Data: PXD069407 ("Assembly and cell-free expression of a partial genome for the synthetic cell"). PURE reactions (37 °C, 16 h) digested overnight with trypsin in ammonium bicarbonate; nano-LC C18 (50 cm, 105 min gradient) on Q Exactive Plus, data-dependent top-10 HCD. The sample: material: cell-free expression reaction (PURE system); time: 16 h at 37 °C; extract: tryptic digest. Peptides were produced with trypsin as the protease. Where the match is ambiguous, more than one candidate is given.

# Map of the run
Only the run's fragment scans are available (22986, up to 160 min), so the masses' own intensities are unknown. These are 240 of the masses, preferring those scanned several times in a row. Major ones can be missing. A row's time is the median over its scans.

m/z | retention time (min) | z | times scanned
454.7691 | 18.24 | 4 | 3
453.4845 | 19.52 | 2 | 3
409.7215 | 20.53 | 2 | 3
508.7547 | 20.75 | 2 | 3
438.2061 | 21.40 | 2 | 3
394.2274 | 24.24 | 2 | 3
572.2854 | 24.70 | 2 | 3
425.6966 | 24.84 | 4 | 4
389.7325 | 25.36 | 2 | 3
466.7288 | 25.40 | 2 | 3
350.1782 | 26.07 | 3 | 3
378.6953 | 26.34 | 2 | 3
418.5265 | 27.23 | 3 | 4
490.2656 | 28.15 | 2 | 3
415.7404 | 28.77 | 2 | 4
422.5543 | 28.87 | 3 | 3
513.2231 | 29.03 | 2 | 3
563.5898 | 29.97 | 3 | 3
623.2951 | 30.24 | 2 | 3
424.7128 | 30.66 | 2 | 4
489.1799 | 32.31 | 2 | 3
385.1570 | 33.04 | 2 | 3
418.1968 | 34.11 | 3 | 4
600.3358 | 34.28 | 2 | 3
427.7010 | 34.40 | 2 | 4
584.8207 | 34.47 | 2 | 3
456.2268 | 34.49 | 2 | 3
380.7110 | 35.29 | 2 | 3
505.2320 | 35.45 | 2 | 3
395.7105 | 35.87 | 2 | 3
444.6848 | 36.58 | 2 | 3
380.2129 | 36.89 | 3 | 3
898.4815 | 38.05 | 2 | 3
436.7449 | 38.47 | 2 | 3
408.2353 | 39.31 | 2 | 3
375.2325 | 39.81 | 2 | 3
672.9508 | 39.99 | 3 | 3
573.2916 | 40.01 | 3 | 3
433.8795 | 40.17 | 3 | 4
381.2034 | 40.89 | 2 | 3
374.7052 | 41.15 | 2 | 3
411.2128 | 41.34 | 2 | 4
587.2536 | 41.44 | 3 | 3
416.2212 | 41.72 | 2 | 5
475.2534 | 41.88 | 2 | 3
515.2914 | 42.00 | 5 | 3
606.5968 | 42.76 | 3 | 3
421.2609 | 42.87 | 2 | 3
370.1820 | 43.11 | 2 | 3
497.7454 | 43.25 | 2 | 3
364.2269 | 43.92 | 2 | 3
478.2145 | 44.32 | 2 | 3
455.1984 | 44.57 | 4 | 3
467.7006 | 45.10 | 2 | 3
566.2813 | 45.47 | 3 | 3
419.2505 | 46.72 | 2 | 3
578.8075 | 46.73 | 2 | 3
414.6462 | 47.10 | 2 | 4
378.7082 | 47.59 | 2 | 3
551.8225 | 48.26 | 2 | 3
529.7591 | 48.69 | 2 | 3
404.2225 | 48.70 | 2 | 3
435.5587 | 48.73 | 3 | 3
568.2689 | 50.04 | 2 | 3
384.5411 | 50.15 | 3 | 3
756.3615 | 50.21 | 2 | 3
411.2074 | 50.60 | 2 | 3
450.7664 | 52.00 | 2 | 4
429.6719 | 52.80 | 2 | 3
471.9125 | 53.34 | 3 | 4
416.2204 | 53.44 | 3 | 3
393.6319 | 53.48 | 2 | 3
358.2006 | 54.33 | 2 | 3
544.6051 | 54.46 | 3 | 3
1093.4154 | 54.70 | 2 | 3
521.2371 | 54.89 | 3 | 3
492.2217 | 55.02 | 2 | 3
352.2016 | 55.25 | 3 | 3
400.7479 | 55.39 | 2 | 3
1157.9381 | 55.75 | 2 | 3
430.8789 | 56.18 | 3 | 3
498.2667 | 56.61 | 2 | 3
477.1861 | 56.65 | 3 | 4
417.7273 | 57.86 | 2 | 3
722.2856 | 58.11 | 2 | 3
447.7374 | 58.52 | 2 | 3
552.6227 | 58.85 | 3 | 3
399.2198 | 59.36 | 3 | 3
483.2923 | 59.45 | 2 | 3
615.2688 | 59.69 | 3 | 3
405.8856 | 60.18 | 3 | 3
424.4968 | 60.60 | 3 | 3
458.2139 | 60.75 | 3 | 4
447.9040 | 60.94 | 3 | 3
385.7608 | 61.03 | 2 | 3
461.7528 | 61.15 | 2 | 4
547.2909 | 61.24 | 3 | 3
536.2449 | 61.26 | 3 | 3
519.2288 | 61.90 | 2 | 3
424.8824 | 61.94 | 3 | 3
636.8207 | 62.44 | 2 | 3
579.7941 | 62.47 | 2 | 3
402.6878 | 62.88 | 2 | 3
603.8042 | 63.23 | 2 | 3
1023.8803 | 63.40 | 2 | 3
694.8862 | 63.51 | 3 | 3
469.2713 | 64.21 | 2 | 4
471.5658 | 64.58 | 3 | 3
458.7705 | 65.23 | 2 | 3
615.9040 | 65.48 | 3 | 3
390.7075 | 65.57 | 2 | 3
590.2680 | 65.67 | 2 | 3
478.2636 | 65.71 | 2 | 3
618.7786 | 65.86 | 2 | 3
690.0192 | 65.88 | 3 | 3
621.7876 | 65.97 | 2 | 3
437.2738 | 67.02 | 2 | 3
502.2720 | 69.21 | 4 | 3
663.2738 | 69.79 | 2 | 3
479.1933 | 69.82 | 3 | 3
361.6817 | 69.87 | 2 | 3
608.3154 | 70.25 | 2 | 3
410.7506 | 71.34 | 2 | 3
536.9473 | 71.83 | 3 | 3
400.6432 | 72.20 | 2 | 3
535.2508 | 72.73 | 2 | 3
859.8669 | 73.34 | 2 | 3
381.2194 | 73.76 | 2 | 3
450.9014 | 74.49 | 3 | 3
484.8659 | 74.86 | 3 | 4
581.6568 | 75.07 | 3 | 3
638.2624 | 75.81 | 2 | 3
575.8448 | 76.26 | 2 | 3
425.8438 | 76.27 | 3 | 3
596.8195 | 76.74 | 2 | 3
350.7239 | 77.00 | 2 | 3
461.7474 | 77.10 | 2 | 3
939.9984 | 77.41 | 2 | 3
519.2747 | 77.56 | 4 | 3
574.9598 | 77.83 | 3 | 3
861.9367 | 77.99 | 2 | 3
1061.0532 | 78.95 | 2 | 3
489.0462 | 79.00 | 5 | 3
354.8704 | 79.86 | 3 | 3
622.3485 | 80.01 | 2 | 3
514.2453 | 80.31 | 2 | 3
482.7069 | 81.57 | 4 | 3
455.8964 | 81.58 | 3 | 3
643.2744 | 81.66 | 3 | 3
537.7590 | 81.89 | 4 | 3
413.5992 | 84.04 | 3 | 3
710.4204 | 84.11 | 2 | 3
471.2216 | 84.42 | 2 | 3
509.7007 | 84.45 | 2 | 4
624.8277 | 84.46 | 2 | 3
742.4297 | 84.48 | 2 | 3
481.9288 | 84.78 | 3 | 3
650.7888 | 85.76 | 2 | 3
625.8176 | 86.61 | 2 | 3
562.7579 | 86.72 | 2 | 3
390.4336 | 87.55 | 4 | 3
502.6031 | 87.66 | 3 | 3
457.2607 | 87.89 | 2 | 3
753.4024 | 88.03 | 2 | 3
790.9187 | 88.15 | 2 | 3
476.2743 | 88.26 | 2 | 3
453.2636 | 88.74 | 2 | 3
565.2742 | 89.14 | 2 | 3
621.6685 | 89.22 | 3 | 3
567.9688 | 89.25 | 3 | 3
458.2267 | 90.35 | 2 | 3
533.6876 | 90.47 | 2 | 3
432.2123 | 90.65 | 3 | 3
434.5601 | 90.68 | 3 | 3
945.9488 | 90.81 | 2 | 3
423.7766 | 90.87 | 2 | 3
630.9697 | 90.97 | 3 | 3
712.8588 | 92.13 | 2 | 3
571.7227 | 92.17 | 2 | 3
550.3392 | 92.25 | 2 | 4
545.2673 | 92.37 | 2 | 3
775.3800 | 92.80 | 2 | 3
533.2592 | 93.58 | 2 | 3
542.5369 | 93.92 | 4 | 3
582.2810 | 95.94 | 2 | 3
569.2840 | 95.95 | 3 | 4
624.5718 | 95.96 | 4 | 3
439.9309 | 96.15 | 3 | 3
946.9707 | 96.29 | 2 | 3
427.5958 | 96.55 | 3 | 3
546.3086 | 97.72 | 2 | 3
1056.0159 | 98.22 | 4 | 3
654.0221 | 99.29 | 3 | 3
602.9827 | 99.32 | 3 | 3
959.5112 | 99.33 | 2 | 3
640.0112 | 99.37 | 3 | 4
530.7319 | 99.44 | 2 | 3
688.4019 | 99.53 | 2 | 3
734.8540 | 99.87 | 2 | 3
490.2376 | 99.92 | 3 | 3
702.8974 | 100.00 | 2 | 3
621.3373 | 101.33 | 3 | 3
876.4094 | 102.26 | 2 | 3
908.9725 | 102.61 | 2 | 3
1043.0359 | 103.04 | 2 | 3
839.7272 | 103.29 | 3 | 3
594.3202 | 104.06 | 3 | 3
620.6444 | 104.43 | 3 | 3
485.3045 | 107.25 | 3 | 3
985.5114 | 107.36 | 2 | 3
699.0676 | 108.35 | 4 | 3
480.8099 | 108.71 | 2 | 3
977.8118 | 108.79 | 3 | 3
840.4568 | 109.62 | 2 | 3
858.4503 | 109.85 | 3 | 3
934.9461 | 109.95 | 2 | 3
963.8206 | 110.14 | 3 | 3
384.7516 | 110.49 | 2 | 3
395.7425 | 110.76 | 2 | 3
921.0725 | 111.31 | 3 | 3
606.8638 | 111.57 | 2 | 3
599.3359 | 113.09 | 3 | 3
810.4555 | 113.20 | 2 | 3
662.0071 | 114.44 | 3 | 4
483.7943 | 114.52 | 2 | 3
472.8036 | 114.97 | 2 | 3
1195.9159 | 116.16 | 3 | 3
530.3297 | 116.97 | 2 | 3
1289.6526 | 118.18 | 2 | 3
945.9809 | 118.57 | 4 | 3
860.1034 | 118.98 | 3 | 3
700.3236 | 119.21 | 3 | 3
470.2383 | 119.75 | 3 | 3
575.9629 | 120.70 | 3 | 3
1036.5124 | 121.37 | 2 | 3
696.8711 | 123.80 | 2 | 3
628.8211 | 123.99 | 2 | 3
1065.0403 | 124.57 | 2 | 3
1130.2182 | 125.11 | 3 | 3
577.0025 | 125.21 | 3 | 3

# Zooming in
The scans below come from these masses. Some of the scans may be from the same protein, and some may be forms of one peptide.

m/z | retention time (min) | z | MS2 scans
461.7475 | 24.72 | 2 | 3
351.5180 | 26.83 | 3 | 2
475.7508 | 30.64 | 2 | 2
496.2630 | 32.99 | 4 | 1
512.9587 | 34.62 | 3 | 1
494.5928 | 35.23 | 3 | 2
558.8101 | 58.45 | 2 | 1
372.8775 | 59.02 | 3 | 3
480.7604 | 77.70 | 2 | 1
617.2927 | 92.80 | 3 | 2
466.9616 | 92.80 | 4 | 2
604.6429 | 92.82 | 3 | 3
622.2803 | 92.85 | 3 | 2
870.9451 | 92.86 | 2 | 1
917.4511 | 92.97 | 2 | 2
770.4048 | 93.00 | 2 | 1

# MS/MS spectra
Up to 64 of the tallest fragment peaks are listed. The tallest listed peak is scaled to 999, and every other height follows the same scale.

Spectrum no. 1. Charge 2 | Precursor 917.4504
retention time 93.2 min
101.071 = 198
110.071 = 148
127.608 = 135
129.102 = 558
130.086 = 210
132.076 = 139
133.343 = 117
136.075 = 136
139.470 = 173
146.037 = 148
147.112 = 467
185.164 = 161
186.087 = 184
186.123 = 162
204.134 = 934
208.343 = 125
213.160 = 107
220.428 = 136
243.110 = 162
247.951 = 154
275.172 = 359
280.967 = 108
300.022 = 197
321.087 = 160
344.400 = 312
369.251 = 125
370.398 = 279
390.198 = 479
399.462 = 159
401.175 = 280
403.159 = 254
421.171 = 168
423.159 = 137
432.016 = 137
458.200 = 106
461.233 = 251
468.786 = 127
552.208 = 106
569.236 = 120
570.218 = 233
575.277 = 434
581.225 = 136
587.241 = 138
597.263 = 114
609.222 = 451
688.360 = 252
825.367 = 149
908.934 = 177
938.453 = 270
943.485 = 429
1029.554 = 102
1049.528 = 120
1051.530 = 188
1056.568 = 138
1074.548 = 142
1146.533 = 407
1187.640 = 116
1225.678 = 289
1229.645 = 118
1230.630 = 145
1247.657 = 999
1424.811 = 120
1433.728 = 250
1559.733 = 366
Annotation: Imm-Q at 101.071, y1-H2O at 129.102, y1-NH3 at 130.086, y1 at 147.112, int(VI-CO) at 185.164, int(QG) at 186.087, y2-H2O at 186.123, y2 at 204.134, int(VI) at 213.160, int(NQ) at 243.110, y3 at 275.172, y4 at 390.198, b4 at 401.175, b5 at 458.200, y5 at 461.233, b6-H2O at 569.236, b6-NH3 at 570.218, y6 at 575.277, b6 at 587.241, y7 at 688.360, y8 at 825.367, prec-NH3^2 at 908.934, y9 at 938.453, y10 at 1051.530, b11 at 1146.533, y12-H2O at 1229.645, y12-NH3 at 1230.630, y12 at 1247.657, y14 at 1433.728, b15 at 1559.733
Likeliest peptide: ASNQGEPVILDINADAGK and a sodium ion in place of a proton (+21.982 Da), position not fixed by the fragments, probability 0.90
From: Septum site-determining protein MinD (minD, P0AEZ5, Escherichia coli)

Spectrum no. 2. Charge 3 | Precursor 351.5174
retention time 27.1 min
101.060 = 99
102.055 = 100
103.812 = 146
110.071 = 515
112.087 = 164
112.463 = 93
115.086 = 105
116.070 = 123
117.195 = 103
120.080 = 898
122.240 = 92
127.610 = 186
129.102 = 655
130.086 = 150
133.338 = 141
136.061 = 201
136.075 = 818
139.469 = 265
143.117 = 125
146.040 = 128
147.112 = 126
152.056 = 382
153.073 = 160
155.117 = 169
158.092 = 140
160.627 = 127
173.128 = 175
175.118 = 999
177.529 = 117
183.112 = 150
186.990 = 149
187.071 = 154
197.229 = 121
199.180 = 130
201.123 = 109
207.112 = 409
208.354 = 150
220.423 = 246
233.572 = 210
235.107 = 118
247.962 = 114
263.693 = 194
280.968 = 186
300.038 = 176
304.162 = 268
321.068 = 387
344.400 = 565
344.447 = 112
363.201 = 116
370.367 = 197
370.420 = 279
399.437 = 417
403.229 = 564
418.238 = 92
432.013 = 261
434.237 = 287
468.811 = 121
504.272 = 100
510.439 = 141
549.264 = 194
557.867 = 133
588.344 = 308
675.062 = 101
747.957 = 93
Annotation: Imm-E at 102.055, Imm-R-NH3 at 112.087, Imm-Y at 136.075, y1-NH3 at 158.092, y1 at 175.118, b2-NH3 at 183.112, y2 at 304.162, b3 at 363.201, y3 at 403.229, b4 at 434.237, y4 at 504.272, b5 at 549.264
Likeliest peptide: KAYADTVER, probability 0.99
From: Septum site-determining protein MinD (minD, P0AEZ5, Escherichia coli)

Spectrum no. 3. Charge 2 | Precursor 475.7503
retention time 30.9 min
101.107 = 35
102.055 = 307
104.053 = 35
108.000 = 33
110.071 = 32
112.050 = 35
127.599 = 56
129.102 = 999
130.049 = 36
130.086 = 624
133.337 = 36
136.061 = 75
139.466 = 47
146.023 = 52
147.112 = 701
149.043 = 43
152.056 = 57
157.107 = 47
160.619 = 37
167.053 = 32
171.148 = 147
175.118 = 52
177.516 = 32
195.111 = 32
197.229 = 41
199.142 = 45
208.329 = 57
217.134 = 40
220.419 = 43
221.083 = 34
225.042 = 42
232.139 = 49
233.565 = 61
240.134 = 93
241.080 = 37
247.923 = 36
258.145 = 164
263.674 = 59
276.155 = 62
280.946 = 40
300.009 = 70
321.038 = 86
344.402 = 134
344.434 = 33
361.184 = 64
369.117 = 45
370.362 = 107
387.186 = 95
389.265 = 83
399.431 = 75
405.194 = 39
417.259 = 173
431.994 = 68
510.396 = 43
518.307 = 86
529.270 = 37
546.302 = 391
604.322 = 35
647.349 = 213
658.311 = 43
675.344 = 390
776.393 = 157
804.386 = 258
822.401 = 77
Annotation: Imm-K at 101.107, Imm-E at 102.055, y1-H2O at 129.102, y1-NH3 at 130.086, y1 at 147.112, y2-H2O at 258.145, y2 at 276.155, y3-H2O at 387.186, a3 at 389.265, y3 at 405.194, b3 at 417.259, a4 at 518.307, b4-NH3 at 529.270, b4 at 546.302, a5 at 647.349, b5-NH3 at 658.311, b5 at 675.344, a6 at 776.393, b6 at 804.386
Likeliest peptide: RFIEEEK, probability 0.90
From: Septum site-determining protein MinD (minD, P0AEZ5, Escherichia coli)

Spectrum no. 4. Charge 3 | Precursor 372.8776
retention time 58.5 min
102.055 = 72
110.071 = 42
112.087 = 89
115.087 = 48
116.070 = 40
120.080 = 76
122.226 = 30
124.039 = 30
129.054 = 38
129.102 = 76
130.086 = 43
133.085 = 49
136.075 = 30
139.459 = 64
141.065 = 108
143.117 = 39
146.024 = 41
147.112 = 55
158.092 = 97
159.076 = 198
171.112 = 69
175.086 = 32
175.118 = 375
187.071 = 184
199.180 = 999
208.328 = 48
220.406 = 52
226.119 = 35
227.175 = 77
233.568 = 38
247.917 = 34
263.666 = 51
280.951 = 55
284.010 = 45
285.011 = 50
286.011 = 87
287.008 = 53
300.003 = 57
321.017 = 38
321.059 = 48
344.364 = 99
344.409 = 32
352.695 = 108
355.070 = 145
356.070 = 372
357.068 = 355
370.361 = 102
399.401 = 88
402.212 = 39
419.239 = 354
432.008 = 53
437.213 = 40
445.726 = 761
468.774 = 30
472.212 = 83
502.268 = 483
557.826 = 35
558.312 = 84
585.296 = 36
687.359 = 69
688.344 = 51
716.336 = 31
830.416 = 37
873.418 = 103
Annotation: Imm-E at 102.055, Imm-R-NH3 at 112.087, Imm-F at 120.080, int(LG-CO) at 143.117, y1-NH3 at 158.092, int(GE-CO) at 159.076, int(LG) at 171.112, y1 at 175.118, int(GE) at 187.071, a2 at 199.180, b2 at 227.175, y5^2 at 352.695, y3-NH3 at 402.212, y3 at 419.239, y7-NH3^2 at 437.213, y7^2 at 445.726, int(GEER) at 472.212, y8^2 at 502.268, y4-NH3 at 558.312, y5-NH3 at 687.359, y7-NH3 at 873.418
Likeliest peptide: LLGEERPFR, probability 0.99
From: Septum site-determining protein MinD (minD, P0AEZ5, Escherichia coli)

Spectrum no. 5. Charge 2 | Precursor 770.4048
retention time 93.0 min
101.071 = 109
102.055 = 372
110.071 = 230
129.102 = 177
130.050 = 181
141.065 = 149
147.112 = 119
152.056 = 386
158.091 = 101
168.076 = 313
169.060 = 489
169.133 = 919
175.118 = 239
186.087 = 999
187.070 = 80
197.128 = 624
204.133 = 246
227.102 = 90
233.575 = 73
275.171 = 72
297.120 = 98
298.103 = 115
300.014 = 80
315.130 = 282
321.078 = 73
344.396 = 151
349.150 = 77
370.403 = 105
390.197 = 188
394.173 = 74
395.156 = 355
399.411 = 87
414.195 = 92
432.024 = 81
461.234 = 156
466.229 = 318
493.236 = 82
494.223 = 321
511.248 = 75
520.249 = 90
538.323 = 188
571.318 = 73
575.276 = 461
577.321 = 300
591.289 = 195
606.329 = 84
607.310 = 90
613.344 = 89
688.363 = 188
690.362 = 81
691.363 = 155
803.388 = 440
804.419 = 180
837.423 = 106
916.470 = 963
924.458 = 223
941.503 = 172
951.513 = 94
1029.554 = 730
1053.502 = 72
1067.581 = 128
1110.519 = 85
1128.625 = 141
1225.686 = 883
Compared with scan 1, this peptide measures about 294.09 Da lighter. The peaks in common include scan 1's y1, y2, y3, y4, y5, y6 and y7.
Annotation: a1 at 101.071, Imm-E at 102.055, y1-H2O at 129.102, y1 at 147.112, a2 at 158.091, b2-H2O at 168.076, b2-NH3 at 169.060, int(PV-CO) at 169.133, b2 at 186.087, int(GE) at 187.070, int(PV) at 197.128, y2 at 204.133, int(EP) at 227.102, y3 at 275.171, b3-H2O at 297.120, b3-NH3 at 298.103, b3 at 315.130, y4 at 390.197, b4-H2O at 394.173, b4-NH3 at 395.156, int(DINA) at 414.195, y5 at 461.234, b5-H2O at 493.236, b5-NH3 at 494.223, b5 at 511.248, int(PVILD) at 538.323, y6 at 575.276, b6-H2O at 606.329, b6-NH3 at 607.310, y12^2 at 613.344, y7 at 688.363, y8 at 803.388, y9 at 916.470, y10 at 1029.554, y11 at 1128.625, y12 at 1225.686
Likeliest peptide: QGEPVILDINADAGK, probability 0.99
From: Septum site-determining protein MinD (minD, P0AEZ5, Escherichia coli)

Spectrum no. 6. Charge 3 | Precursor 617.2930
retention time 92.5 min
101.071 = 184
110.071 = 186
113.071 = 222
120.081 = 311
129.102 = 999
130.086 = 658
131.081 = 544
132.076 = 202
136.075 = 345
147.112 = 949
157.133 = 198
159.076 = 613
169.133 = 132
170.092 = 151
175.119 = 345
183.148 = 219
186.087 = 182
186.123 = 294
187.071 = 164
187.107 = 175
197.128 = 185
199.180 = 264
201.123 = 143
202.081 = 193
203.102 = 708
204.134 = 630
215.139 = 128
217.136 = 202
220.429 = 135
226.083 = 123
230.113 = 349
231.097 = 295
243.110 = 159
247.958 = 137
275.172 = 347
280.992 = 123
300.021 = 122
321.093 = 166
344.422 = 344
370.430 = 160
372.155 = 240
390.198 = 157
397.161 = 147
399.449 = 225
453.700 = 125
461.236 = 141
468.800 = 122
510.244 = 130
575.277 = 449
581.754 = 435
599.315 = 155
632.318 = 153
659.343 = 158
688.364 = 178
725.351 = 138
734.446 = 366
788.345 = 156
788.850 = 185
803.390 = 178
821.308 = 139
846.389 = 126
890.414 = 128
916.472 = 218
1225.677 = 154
Relative to scan 1, the neutral mass is about 15.97 Da heavier. Shared peaks include scan 1's y1, y2, y3, y4, y5, y6 and y7.
Annotation: Imm-Q at 101.071, y1-H2O at 129.102, y1-NH3 at 130.086, a2 at 131.081, y1 at 147.112, b2 at 159.076, y2-H2O at 186.123, y2-NH3 at 187.107, y2 at 204.134, y3 at 275.172, y4 at 390.198, y5 at 461.236, y6 at 575.277, y7 at 688.364, y14^2 at 725.351, y8 at 803.390, b8 at 821.308, y16^2 at 846.389, y9 at 916.472, y12 at 1225.677
Likeliest peptide: ASNQGEPVILDINADAGK with a calcium ion in place of two protons (+37.947 Da) (unlocalised), probability 0.90
From: Septum site-determining protein MinD (minD, P0AEZ5, Escherichia coli)

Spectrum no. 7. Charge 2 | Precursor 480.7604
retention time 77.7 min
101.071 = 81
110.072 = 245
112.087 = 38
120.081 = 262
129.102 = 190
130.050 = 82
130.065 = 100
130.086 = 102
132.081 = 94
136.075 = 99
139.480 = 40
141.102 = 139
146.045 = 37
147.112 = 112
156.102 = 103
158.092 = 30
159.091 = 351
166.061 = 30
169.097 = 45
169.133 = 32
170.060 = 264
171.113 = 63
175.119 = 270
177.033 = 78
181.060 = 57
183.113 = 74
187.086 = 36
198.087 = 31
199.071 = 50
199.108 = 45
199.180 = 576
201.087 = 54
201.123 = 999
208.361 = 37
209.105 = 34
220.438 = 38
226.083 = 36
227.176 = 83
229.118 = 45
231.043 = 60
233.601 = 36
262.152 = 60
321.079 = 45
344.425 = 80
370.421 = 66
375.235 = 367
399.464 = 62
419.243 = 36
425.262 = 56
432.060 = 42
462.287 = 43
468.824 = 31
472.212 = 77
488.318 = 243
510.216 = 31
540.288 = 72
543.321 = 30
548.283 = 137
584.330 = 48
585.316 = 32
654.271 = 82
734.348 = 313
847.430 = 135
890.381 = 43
Annotation: Imm-R-NH3 at 112.087, Imm-F at 120.081, a2 at 199.180, b2 at 227.176, y3 at 419.243, int(GEER) at 472.212, y4 at 548.283, y6 at 734.348, y7 at 847.430
Likeliest peptide: LLGEERPF, probability 0.55
From: Septum site-determining protein MinD (minD, P0AEZ5, Escherichia coli), if the peptide is right

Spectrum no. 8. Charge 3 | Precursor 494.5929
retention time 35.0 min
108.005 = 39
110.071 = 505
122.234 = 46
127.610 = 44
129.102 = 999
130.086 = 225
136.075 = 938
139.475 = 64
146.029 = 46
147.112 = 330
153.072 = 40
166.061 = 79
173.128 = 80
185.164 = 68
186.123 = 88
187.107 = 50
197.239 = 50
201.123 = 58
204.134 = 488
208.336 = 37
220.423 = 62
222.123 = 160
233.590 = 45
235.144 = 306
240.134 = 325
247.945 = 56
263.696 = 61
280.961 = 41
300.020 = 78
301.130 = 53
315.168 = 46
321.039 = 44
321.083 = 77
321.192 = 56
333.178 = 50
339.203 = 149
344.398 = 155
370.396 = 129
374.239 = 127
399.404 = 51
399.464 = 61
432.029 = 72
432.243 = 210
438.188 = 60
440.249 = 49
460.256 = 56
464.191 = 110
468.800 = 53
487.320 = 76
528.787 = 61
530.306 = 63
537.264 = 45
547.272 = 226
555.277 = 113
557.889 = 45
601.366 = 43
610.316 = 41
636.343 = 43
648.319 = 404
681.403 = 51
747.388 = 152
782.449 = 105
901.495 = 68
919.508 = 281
Annotation: Imm-H at 110.071, y1-H2O at 129.102, y1-NH3 at 130.086, Imm-Y at 136.075, y1 at 147.112, a2 at 235.144, y4 at 374.239, int(YHH) at 438.188, y9^2 at 460.256, int(YYH) at 464.191, y5 at 487.320, y10^2 at 528.787, y11^2 at 610.316, y7 at 681.403, y8 at 782.449, y9-H2O at 901.495, y9 at 919.508
Likeliest peptide: VYYHHTGHIGGIK, probability 0.95
From: Large ribosomal subunit protein uL13 (rplM, P0AA12, Escherichia coli)

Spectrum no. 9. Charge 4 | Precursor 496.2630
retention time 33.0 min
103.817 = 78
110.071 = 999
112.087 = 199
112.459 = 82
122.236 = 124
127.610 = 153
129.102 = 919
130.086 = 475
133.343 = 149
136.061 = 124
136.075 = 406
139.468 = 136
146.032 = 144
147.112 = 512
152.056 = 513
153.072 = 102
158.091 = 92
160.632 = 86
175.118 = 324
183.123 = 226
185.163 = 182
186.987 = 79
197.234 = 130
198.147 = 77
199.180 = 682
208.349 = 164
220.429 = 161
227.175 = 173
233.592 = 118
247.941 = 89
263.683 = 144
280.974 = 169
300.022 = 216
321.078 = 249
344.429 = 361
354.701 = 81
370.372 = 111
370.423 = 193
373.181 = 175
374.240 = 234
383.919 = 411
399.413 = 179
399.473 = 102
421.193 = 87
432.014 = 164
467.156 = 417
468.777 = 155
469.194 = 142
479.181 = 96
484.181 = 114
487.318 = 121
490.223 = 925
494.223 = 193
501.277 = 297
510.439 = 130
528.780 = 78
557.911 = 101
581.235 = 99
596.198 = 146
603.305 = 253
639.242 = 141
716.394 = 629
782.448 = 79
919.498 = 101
Against scan 8, the neutral mass is about 500.27 Da heavier. Shared peaks include scan 8's y1, y4, y5, y8, y9 and y10^2.
Annotation: Imm-H at 110.071, Imm-R-NH3 at 112.087, y1-H2O at 129.102, y1-NH3 at 130.086, Imm-Y at 136.075, y1 at 147.112, b3 at 373.181, y4 at 374.240, y5 at 487.318, b4 at 501.277, y10^2 at 528.780, y8 at 782.448, y9 at 919.498
Likeliest peptide: RTDKVYYHHTGHIGGIK, probability 0.99
From: Large ribosomal subunit protein uL13 (rplM, P0AA12, Escherichia coli)

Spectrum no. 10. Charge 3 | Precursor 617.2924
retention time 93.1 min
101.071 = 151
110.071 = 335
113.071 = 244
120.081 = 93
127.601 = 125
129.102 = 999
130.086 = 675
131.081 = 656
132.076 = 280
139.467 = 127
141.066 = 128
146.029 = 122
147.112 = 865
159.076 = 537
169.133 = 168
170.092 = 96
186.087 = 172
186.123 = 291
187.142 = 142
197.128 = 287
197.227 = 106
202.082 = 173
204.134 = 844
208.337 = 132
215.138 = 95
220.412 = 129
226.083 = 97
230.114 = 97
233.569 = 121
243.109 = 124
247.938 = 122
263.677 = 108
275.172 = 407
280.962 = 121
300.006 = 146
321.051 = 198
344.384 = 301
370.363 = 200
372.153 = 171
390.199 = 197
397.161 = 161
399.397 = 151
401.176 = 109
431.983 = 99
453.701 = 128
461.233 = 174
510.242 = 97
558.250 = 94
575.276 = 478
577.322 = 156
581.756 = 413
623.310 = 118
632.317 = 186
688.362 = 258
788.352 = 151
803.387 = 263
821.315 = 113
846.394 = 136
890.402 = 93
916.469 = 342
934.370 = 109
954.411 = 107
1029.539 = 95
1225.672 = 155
The same precursor as scan 6. Recurring here: scan 6's y4, y5, y6, y7, y8, y9, y12 and y16^2.
Annotation: Imm-Q at 101.071, y1-H2O at 129.102, y1-NH3 at 130.086, a2 at 131.081, b2-H2O at 141.066, y1 at 147.112, b2 at 159.076, int(PV-CO) at 169.133, int(QG) at 186.087, y2-H2O at 186.123, int(PV) at 197.128, int(SN) at 202.082, y2 at 204.134, int(NQ) at 243.109, y3 at 275.172, int(NADA) at 372.153, y4 at 390.199, b4 at 401.176, y5 at 461.233, y6-NH3 at 558.250, y6 at 575.276, y7 at 688.362, y8 at 803.387, b8 at 821.315, y16^2 at 846.394, y9 at 916.469, y12 at 1225.672
Likeliest peptide: ASNQGEPVILDINADAGK + a calcium ion in place of two protons (+37.947 Da) (site open), probability 0.90
From: Septum site-determining protein MinD (minD, P0AEZ5, Escherichia coli)

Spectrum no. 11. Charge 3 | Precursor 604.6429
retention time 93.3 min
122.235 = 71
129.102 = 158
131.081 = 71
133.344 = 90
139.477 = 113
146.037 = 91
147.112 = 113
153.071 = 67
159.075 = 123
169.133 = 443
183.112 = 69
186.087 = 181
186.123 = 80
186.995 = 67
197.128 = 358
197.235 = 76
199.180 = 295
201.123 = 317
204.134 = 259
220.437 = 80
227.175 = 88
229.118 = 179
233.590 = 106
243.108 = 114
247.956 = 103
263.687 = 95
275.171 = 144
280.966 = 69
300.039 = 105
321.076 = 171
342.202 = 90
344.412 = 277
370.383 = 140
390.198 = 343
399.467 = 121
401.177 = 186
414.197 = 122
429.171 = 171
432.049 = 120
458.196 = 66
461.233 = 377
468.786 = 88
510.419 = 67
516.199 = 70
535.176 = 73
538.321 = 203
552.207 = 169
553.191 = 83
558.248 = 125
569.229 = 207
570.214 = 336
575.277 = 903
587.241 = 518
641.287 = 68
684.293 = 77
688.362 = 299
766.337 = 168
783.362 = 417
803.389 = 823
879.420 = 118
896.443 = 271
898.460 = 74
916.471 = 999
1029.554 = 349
Relative to scan 1, the neutral mass is about 21.98 Da lighter. Shared peaks include scan 1's b6, y1, y2, y3, y4, y5, y6 and y7. Moved by the same mass: that scan's y8 to 803.389, y9 to 916.471, y10 to 1029.554.
Annotation: y1-H2O at 129.102, a2 at 131.081, y1 at 147.112, b2 at 159.075, int(PV-CO) at 169.133, int(QG) at 186.087, y2-H2O at 186.123, int(PV) at 197.128, int(IL-CO) at 199.180, int(LD-CO) at 201.123, y2 at 204.134, int(IL) at 227.175, int(LD) at 229.118, int(NQ) at 243.108, y3 at 275.171, int(ILD) at 342.202, y4 at 390.198, b4 at 401.177, int(DINA) at 414.197, int(NQGE) at 429.171, b5 at 458.196, y5 at 461.233, int(PVILD) at 538.321, y6-NH3 at 558.248, b6-H2O at 569.229, b6-NH3 at 570.214, y6 at 575.277, b6 at 587.241, b7 at 684.293, y7 at 688.362, b8-NH3 at 766.337, b8 at 783.362, y8 at 803.389, b9-NH3 at 879.420, b9 at 896.443, y9-H2O at 898.460, y9 at 916.471, y10 at 1029.554
Likeliest peptide: ASNQGEPVILDINADAGK, probability 0.99
From: Septum site-determining protein MinD (minD, P0AEZ5, Escherichia coli)

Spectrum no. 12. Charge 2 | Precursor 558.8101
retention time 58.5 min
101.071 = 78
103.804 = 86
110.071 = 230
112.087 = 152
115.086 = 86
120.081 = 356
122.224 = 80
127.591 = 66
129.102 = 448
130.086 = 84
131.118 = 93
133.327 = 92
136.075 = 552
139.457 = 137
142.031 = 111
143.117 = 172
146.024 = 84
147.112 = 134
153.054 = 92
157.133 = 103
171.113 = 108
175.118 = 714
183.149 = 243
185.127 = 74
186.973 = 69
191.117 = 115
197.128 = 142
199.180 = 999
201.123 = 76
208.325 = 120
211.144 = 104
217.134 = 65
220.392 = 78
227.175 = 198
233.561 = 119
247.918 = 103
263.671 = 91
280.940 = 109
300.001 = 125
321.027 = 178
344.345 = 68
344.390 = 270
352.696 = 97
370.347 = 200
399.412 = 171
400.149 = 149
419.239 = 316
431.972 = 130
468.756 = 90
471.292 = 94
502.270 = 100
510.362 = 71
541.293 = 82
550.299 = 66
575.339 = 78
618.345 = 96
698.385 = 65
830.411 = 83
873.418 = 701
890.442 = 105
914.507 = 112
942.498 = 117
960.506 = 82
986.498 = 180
Same neutral mass as scan 4, in a different charge state and at about the same time. Recurring here: that scan's b2, y1, y3, y5^2 and y8^2.
Annotation: Imm-R-NH3 at 112.087, Imm-F at 120.081, y1 at 175.118, a2 at 199.180, b2 at 227.175, y5^2 at 352.696, y3 at 419.239, y8^2 at 502.270, prec-NH3^2 at 550.299, y4 at 575.339, b6 at 698.385, y7-NH3 at 873.418, y7 at 890.442, a8 at 914.507, b8 at 942.498, y8-NH3 at 986.498
Likeliest peptide: LLGEERPFR, probability 0.99
From: Septum site-determining protein MinD (minD, P0AEZ5, Escherichia coli)

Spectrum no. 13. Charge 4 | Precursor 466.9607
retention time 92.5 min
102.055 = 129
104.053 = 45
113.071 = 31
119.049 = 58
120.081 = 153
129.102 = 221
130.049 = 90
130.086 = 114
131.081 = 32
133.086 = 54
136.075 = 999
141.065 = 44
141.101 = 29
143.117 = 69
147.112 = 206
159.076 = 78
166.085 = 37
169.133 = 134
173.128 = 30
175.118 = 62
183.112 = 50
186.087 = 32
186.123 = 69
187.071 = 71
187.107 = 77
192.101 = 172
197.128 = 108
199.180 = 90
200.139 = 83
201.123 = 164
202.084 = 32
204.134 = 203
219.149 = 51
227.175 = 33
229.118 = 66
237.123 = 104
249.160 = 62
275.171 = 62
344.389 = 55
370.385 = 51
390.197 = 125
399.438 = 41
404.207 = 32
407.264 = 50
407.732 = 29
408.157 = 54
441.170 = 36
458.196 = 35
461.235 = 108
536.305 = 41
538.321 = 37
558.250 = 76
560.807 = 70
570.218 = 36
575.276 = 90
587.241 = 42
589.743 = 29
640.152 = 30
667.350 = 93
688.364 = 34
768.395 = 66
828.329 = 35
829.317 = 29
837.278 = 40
Relative to scan 11, the neutral mass is about 52.91 Da heavier. The peaks in common include that scan's b5, y1, y2, y3, y4, y5, y6 and y7. Shifted by that mass: scan 11's b6 to 640.152.
Annotation: y1-H2O at 129.102, y1-NH3 at 130.086, a2 at 131.081, b2-H2O at 141.065, y1 at 147.112, b2 at 159.076, y2-H2O at 186.123, y2-NH3 at 187.107, y2 at 204.134, y3 at 275.171, y4 at 390.197, b5-NH3 at 441.170, b5 at 458.196, y5 at 461.235, int(PVILD) at 538.321, y6-NH3 at 558.250, y6 at 575.276, b6 at 640.152, y7 at 688.364
Likeliest peptide: ASNQGEPVILDINADAGK + an iron(III) ion in place of three protons (+52.911 Da) (site open), probability 0.90
From: Septum site-determining protein MinD (minD, P0AEZ5, Escherichia coli)

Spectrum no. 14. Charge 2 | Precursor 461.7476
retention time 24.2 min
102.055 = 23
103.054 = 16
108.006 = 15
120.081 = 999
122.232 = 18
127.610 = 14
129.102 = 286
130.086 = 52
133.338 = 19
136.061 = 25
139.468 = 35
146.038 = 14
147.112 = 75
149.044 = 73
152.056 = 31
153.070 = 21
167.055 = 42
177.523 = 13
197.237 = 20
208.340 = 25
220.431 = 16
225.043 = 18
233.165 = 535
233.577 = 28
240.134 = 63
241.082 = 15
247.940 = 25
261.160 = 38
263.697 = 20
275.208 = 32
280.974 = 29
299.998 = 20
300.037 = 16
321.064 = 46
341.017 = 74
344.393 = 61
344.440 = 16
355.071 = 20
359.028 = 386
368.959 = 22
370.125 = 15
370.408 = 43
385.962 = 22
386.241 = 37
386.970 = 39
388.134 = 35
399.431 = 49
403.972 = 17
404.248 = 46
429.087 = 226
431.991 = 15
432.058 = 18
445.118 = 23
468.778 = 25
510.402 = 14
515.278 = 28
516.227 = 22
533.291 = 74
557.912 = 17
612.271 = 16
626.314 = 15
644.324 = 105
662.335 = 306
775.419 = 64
Annotation: Imm-E at 102.055, Imm-F at 120.081, y1-H2O at 129.102, y1-NH3 at 130.086, y1 at 147.112, a2 at 233.165, b2 at 261.160, y2 at 275.208, int(EEE-H2O) at 370.125, y3-H2O at 386.241, int(EEE) at 388.134, y3 at 404.248, y4-H2O at 515.278, int(EEEK) at 516.227, y4 at 533.291, y5-H2O at 644.324, y5 at 662.335, y6 at 775.419
Likeliest peptide: FIEEEKK, probability 0.99
From: Septum site-determining protein MinD (minD, P0AEZ5, Escherichia coli)

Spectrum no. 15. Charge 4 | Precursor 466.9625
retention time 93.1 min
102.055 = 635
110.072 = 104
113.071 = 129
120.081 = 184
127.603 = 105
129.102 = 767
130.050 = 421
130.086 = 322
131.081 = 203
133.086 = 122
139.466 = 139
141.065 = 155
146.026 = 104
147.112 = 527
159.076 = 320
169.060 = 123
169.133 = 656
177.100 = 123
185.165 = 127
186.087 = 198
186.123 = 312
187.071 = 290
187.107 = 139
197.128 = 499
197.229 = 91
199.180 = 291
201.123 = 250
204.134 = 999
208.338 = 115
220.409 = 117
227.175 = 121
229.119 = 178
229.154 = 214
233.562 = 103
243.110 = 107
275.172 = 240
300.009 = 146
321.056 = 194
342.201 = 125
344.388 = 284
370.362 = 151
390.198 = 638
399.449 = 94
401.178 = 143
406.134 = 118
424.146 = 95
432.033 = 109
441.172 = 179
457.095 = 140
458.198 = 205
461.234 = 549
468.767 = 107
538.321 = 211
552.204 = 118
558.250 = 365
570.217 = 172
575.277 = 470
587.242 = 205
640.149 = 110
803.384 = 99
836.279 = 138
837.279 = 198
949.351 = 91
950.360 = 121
Same precursor as scan 13. Recurring here: scan 13's b5, b6, y1, y2, y3, y4, y5 and y6.
Annotation: y1-H2O at 129.102, y1-NH3 at 130.086, a2 at 131.081, b2-H2O at 141.065, y1 at 147.112, b2 at 159.076, y2-H2O at 186.123, y2-NH3 at 187.107, y2 at 204.134, y3 at 275.172, int(ILD) at 342.201, y4 at 390.198, b4 at 401.178, b5-NH3 at 441.172, b5 at 458.198, y5 at 461.234, int(PVILD) at 538.321, y6-NH3 at 558.250, y6 at 575.277, b6 at 640.149, y8 at 803.384, b8 at 836.279, b9 at 949.351
Likeliest peptide: ASNQGEPVILDINADAGK, carrying an iron(III) ion in place of three protons (+52.911 Da) at an undetermined site, probability 0.90
From: Septum site-determining protein MinD (minD, P0AEZ5, Escherichia coli)

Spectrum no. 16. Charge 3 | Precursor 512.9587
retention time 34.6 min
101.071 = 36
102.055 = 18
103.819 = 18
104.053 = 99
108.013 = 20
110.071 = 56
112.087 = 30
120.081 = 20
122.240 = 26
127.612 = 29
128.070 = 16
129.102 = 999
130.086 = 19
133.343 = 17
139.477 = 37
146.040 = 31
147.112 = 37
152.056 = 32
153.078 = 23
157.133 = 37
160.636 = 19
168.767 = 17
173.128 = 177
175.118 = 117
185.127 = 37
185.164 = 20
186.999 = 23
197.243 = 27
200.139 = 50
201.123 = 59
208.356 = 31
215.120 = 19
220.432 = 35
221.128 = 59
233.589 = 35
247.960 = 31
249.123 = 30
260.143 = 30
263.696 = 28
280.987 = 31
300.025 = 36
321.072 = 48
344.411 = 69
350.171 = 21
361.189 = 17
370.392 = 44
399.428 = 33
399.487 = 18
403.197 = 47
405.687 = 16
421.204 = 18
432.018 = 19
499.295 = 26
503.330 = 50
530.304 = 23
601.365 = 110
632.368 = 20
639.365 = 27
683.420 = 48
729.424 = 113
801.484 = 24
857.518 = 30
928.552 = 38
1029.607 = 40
Annotation: Imm-E at 102.055, Imm-M at 104.053, Imm-R-NH3 at 112.087, Imm-F at 120.081, y1 at 175.118, b2 at 260.143, b3 at 361.189, y4 at 503.330, y5 at 632.368, y11^2 at 639.365, y6 at 729.424, y7 at 857.518, y8 at 928.552, y9 at 1029.607
Likeliest peptide: MKTFTAKPETVKR, probability 0.99
From: Large ribosomal subunit protein uL13 (rplM, P0AA12, Escherichia coli)

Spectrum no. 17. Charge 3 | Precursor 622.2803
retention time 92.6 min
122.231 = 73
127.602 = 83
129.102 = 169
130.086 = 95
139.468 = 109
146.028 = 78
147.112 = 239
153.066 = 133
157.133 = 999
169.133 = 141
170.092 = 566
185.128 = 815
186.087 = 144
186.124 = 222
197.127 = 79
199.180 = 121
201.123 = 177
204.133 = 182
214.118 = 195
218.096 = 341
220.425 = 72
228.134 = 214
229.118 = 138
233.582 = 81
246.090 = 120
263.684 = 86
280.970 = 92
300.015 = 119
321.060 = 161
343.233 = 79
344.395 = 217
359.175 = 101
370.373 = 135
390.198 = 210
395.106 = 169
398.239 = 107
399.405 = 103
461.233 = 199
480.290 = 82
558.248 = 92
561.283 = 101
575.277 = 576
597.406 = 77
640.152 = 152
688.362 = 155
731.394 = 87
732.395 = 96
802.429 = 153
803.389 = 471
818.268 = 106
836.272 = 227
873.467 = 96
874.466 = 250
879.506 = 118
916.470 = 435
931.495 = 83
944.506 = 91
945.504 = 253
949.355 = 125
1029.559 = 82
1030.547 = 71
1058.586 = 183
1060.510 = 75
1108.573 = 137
Same neutral mass as scan 15, at another charge and at about the same time. Recurring here: that scan's b8, b9, y1, y2, y4, y5, y6 and y8.
Annotation: y1-H2O at 129.102, y1-NH3 at 130.086, y1 at 147.112, y2-H2O at 186.124, y2 at 204.133, y4 at 390.198, y5 at 461.233, y6-NH3 at 558.248, y6 at 575.277, b6 at 640.152, y7 at 688.362, y8 at 803.389, b8-H2O at 818.268, b8 at 836.272, y9 at 916.470, b9 at 949.355, y10 at 1029.559
Likeliest peptide: ASNQGEPVILDINADAGK with an iron(III) ion in place of three protons (+52.911 Da); the site is not settled, probability 0.90
From: Septum site-determining protein MinD (minD, P0AEZ5, Escherichia coli)

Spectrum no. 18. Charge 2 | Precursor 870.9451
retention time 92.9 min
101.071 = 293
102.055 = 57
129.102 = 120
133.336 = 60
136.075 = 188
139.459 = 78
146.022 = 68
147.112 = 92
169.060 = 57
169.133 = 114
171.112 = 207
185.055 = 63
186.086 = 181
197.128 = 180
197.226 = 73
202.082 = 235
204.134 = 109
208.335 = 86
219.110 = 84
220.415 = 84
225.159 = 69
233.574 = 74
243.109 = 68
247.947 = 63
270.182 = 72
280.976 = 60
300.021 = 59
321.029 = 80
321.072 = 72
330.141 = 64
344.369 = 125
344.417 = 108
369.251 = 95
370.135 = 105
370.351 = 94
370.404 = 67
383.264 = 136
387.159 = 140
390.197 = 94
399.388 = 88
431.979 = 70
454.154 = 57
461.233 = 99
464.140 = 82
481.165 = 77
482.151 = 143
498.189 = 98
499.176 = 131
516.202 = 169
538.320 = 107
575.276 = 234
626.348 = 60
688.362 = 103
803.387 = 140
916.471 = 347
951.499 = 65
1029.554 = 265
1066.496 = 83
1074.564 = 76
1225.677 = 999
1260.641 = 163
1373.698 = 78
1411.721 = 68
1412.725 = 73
Against scan 11, this peptide measures about 71.03 Da lighter. The peaks in common include scan 11's y2, y4, y5, y6, y7, y8, y9 and y10. Moved by the same mass: that scan's b4 to 330.141 (b3 here), b5 to 387.159 (b4 here), b6 to 516.202 (b5 here).
Annotation: Imm-Q at 101.071, Imm-E at 102.055, y1-H2O at 129.102, y1 at 147.112, int(PV-CO) at 169.133, b2-NH3 at 185.055, int(QG) at 186.086, int(PV) at 197.128, b2 at 202.082, y2 at 204.134, int(NQ) at 243.109, b3 at 330.141, b4-NH3 at 370.135, b4 at 387.159, y4 at 390.197, y5 at 461.233, b5-H2O at 498.189, b5-NH3 at 499.176, b5 at 516.202, int(PVILD) at 538.320, y6 at 575.276, y7 at 688.362, y8 at 803.387, y9 at 916.471, y10 at 1029.554, y12 at 1225.677, y14 at 1411.721, y14+i at 1412.725
Likeliest peptide: SNQGEPVILDINADAGK, probability 0.99
From: Septum site-determining protein MinD (minD, P0AEZ5, Escherichia coli)

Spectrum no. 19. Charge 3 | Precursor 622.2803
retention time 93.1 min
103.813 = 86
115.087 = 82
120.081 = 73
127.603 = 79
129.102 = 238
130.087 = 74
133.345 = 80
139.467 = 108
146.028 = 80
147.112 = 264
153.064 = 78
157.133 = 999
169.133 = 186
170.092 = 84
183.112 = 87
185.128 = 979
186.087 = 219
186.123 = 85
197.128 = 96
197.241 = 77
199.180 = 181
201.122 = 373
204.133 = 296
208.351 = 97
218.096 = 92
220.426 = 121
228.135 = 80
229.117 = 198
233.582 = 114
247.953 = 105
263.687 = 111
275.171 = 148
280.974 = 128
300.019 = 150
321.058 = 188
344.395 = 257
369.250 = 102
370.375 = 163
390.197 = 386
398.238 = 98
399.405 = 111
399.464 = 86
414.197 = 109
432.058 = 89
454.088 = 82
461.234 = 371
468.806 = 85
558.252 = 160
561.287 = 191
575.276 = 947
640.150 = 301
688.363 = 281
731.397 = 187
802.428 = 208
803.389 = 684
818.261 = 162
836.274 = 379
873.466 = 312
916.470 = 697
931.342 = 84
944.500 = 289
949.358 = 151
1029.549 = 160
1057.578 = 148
Same precursor as scan 17. Shared peaks include that scan's y2, y4, y5, y6, y7, y8, y9 and y10.
Annotation: y1-H2O at 129.102, y1-NH3 at 130.087, y1 at 147.112, int(PV-CO) at 169.133, int(QG) at 186.087, y2-H2O at 186.123, int(PV) at 197.128, int(LD-CO) at 201.122, y2 at 204.133, int(IN) at 228.135, int(LD) at 229.117, y3 at 275.171, y4 at 390.197, int(DINA) at 414.197, y5 at 461.234, y6-NH3 at 558.252, y6 at 575.276, b6 at 640.150, y7 at 688.363, y8 at 803.389, b8-H2O at 818.261, b8 at 836.274, y9 at 916.470, b9-H2O at 931.342, b9 at 949.358, y10 at 1029.549
Likeliest peptide: ASNQGEPVILDINADAGK, carrying an iron(III) ion in place of three protons (+52.911 Da) at an undetermined site, probability 0.90
From: Septum site-determining protein MinD (minD, P0AEZ5, Escherichia coli)

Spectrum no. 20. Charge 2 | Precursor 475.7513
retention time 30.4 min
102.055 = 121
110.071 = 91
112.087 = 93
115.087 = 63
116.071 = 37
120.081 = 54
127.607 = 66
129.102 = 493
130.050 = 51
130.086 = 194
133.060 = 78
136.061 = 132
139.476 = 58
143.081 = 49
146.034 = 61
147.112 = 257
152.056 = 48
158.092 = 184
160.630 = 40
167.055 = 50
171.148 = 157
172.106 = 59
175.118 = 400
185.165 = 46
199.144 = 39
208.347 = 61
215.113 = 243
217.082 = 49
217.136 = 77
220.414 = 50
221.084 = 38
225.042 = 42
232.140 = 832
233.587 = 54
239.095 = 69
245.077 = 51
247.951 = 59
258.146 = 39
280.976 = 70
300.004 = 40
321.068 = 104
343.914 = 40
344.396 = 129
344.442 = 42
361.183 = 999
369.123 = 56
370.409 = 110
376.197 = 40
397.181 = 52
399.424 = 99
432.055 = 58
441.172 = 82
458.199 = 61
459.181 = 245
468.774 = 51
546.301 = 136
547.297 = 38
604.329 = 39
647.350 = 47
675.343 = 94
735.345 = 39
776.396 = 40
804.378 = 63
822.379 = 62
Annotation: -
Likeliest peptide: unidentified

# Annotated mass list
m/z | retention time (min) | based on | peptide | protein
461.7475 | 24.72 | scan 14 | FIEEEKK | minD
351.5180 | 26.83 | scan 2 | KAYADTVER | minD
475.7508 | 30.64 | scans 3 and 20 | RFIEEEK | minD
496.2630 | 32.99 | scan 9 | RTDKVYYHHTGHIGGIK | rplM
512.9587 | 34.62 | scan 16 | MKTFTAKPETVKR | rplM
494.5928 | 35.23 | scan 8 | VYYHHTGHIGGIK | rplM
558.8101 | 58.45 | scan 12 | LLGEERPFR | minD
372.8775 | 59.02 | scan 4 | LLGEERPFR | minD
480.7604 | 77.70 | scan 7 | LLGEERPF (uncertain) | minD, if the peptide is right
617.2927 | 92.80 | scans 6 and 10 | ASNQGEPVILDINADAGK with a calcium ion in place of two protons (+37.947 Da) (unlocalised) | minD
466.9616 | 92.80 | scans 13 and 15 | ASNQGEPVILDINADAGK, carrying an iron(III) ion in place of three protons (+52.911 Da) at an undetermined site | minD
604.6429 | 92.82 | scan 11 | ASNQGEPVILDINADAGK | minD
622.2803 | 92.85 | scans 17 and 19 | ASNQGEPVILDINADAGK plus an iron(III) ion in place of three protons (+52.911 Da), site not determined | minD
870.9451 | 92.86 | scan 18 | SNQGEPVILDINADAGK | minD
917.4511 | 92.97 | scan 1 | ASNQGEPVILDINADAGK with a sodium ion in place of a proton (+21.982 Da) (unlocalised) | minD
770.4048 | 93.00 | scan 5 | QGEPVILDINADAGK | minD

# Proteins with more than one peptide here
- Scans 1, 2, 3, 4, 5, 6, 10, 11, 12, 13, 14, 15, 17, 18 and 19: 7 peptides of Septum site-determining protein MinD (minD, P0AEZ5, Escherichia coli). These scans cover residues 220-261 of its 270 residues. Scan 7 may belong here too.
- Scans 8, 9 and 16: 3 peptides of Large ribosomal subunit protein uL13 (rplM, P0AA12, Escherichia coli). These scans cover residues 1-13 and 69-85 of its 142 residues.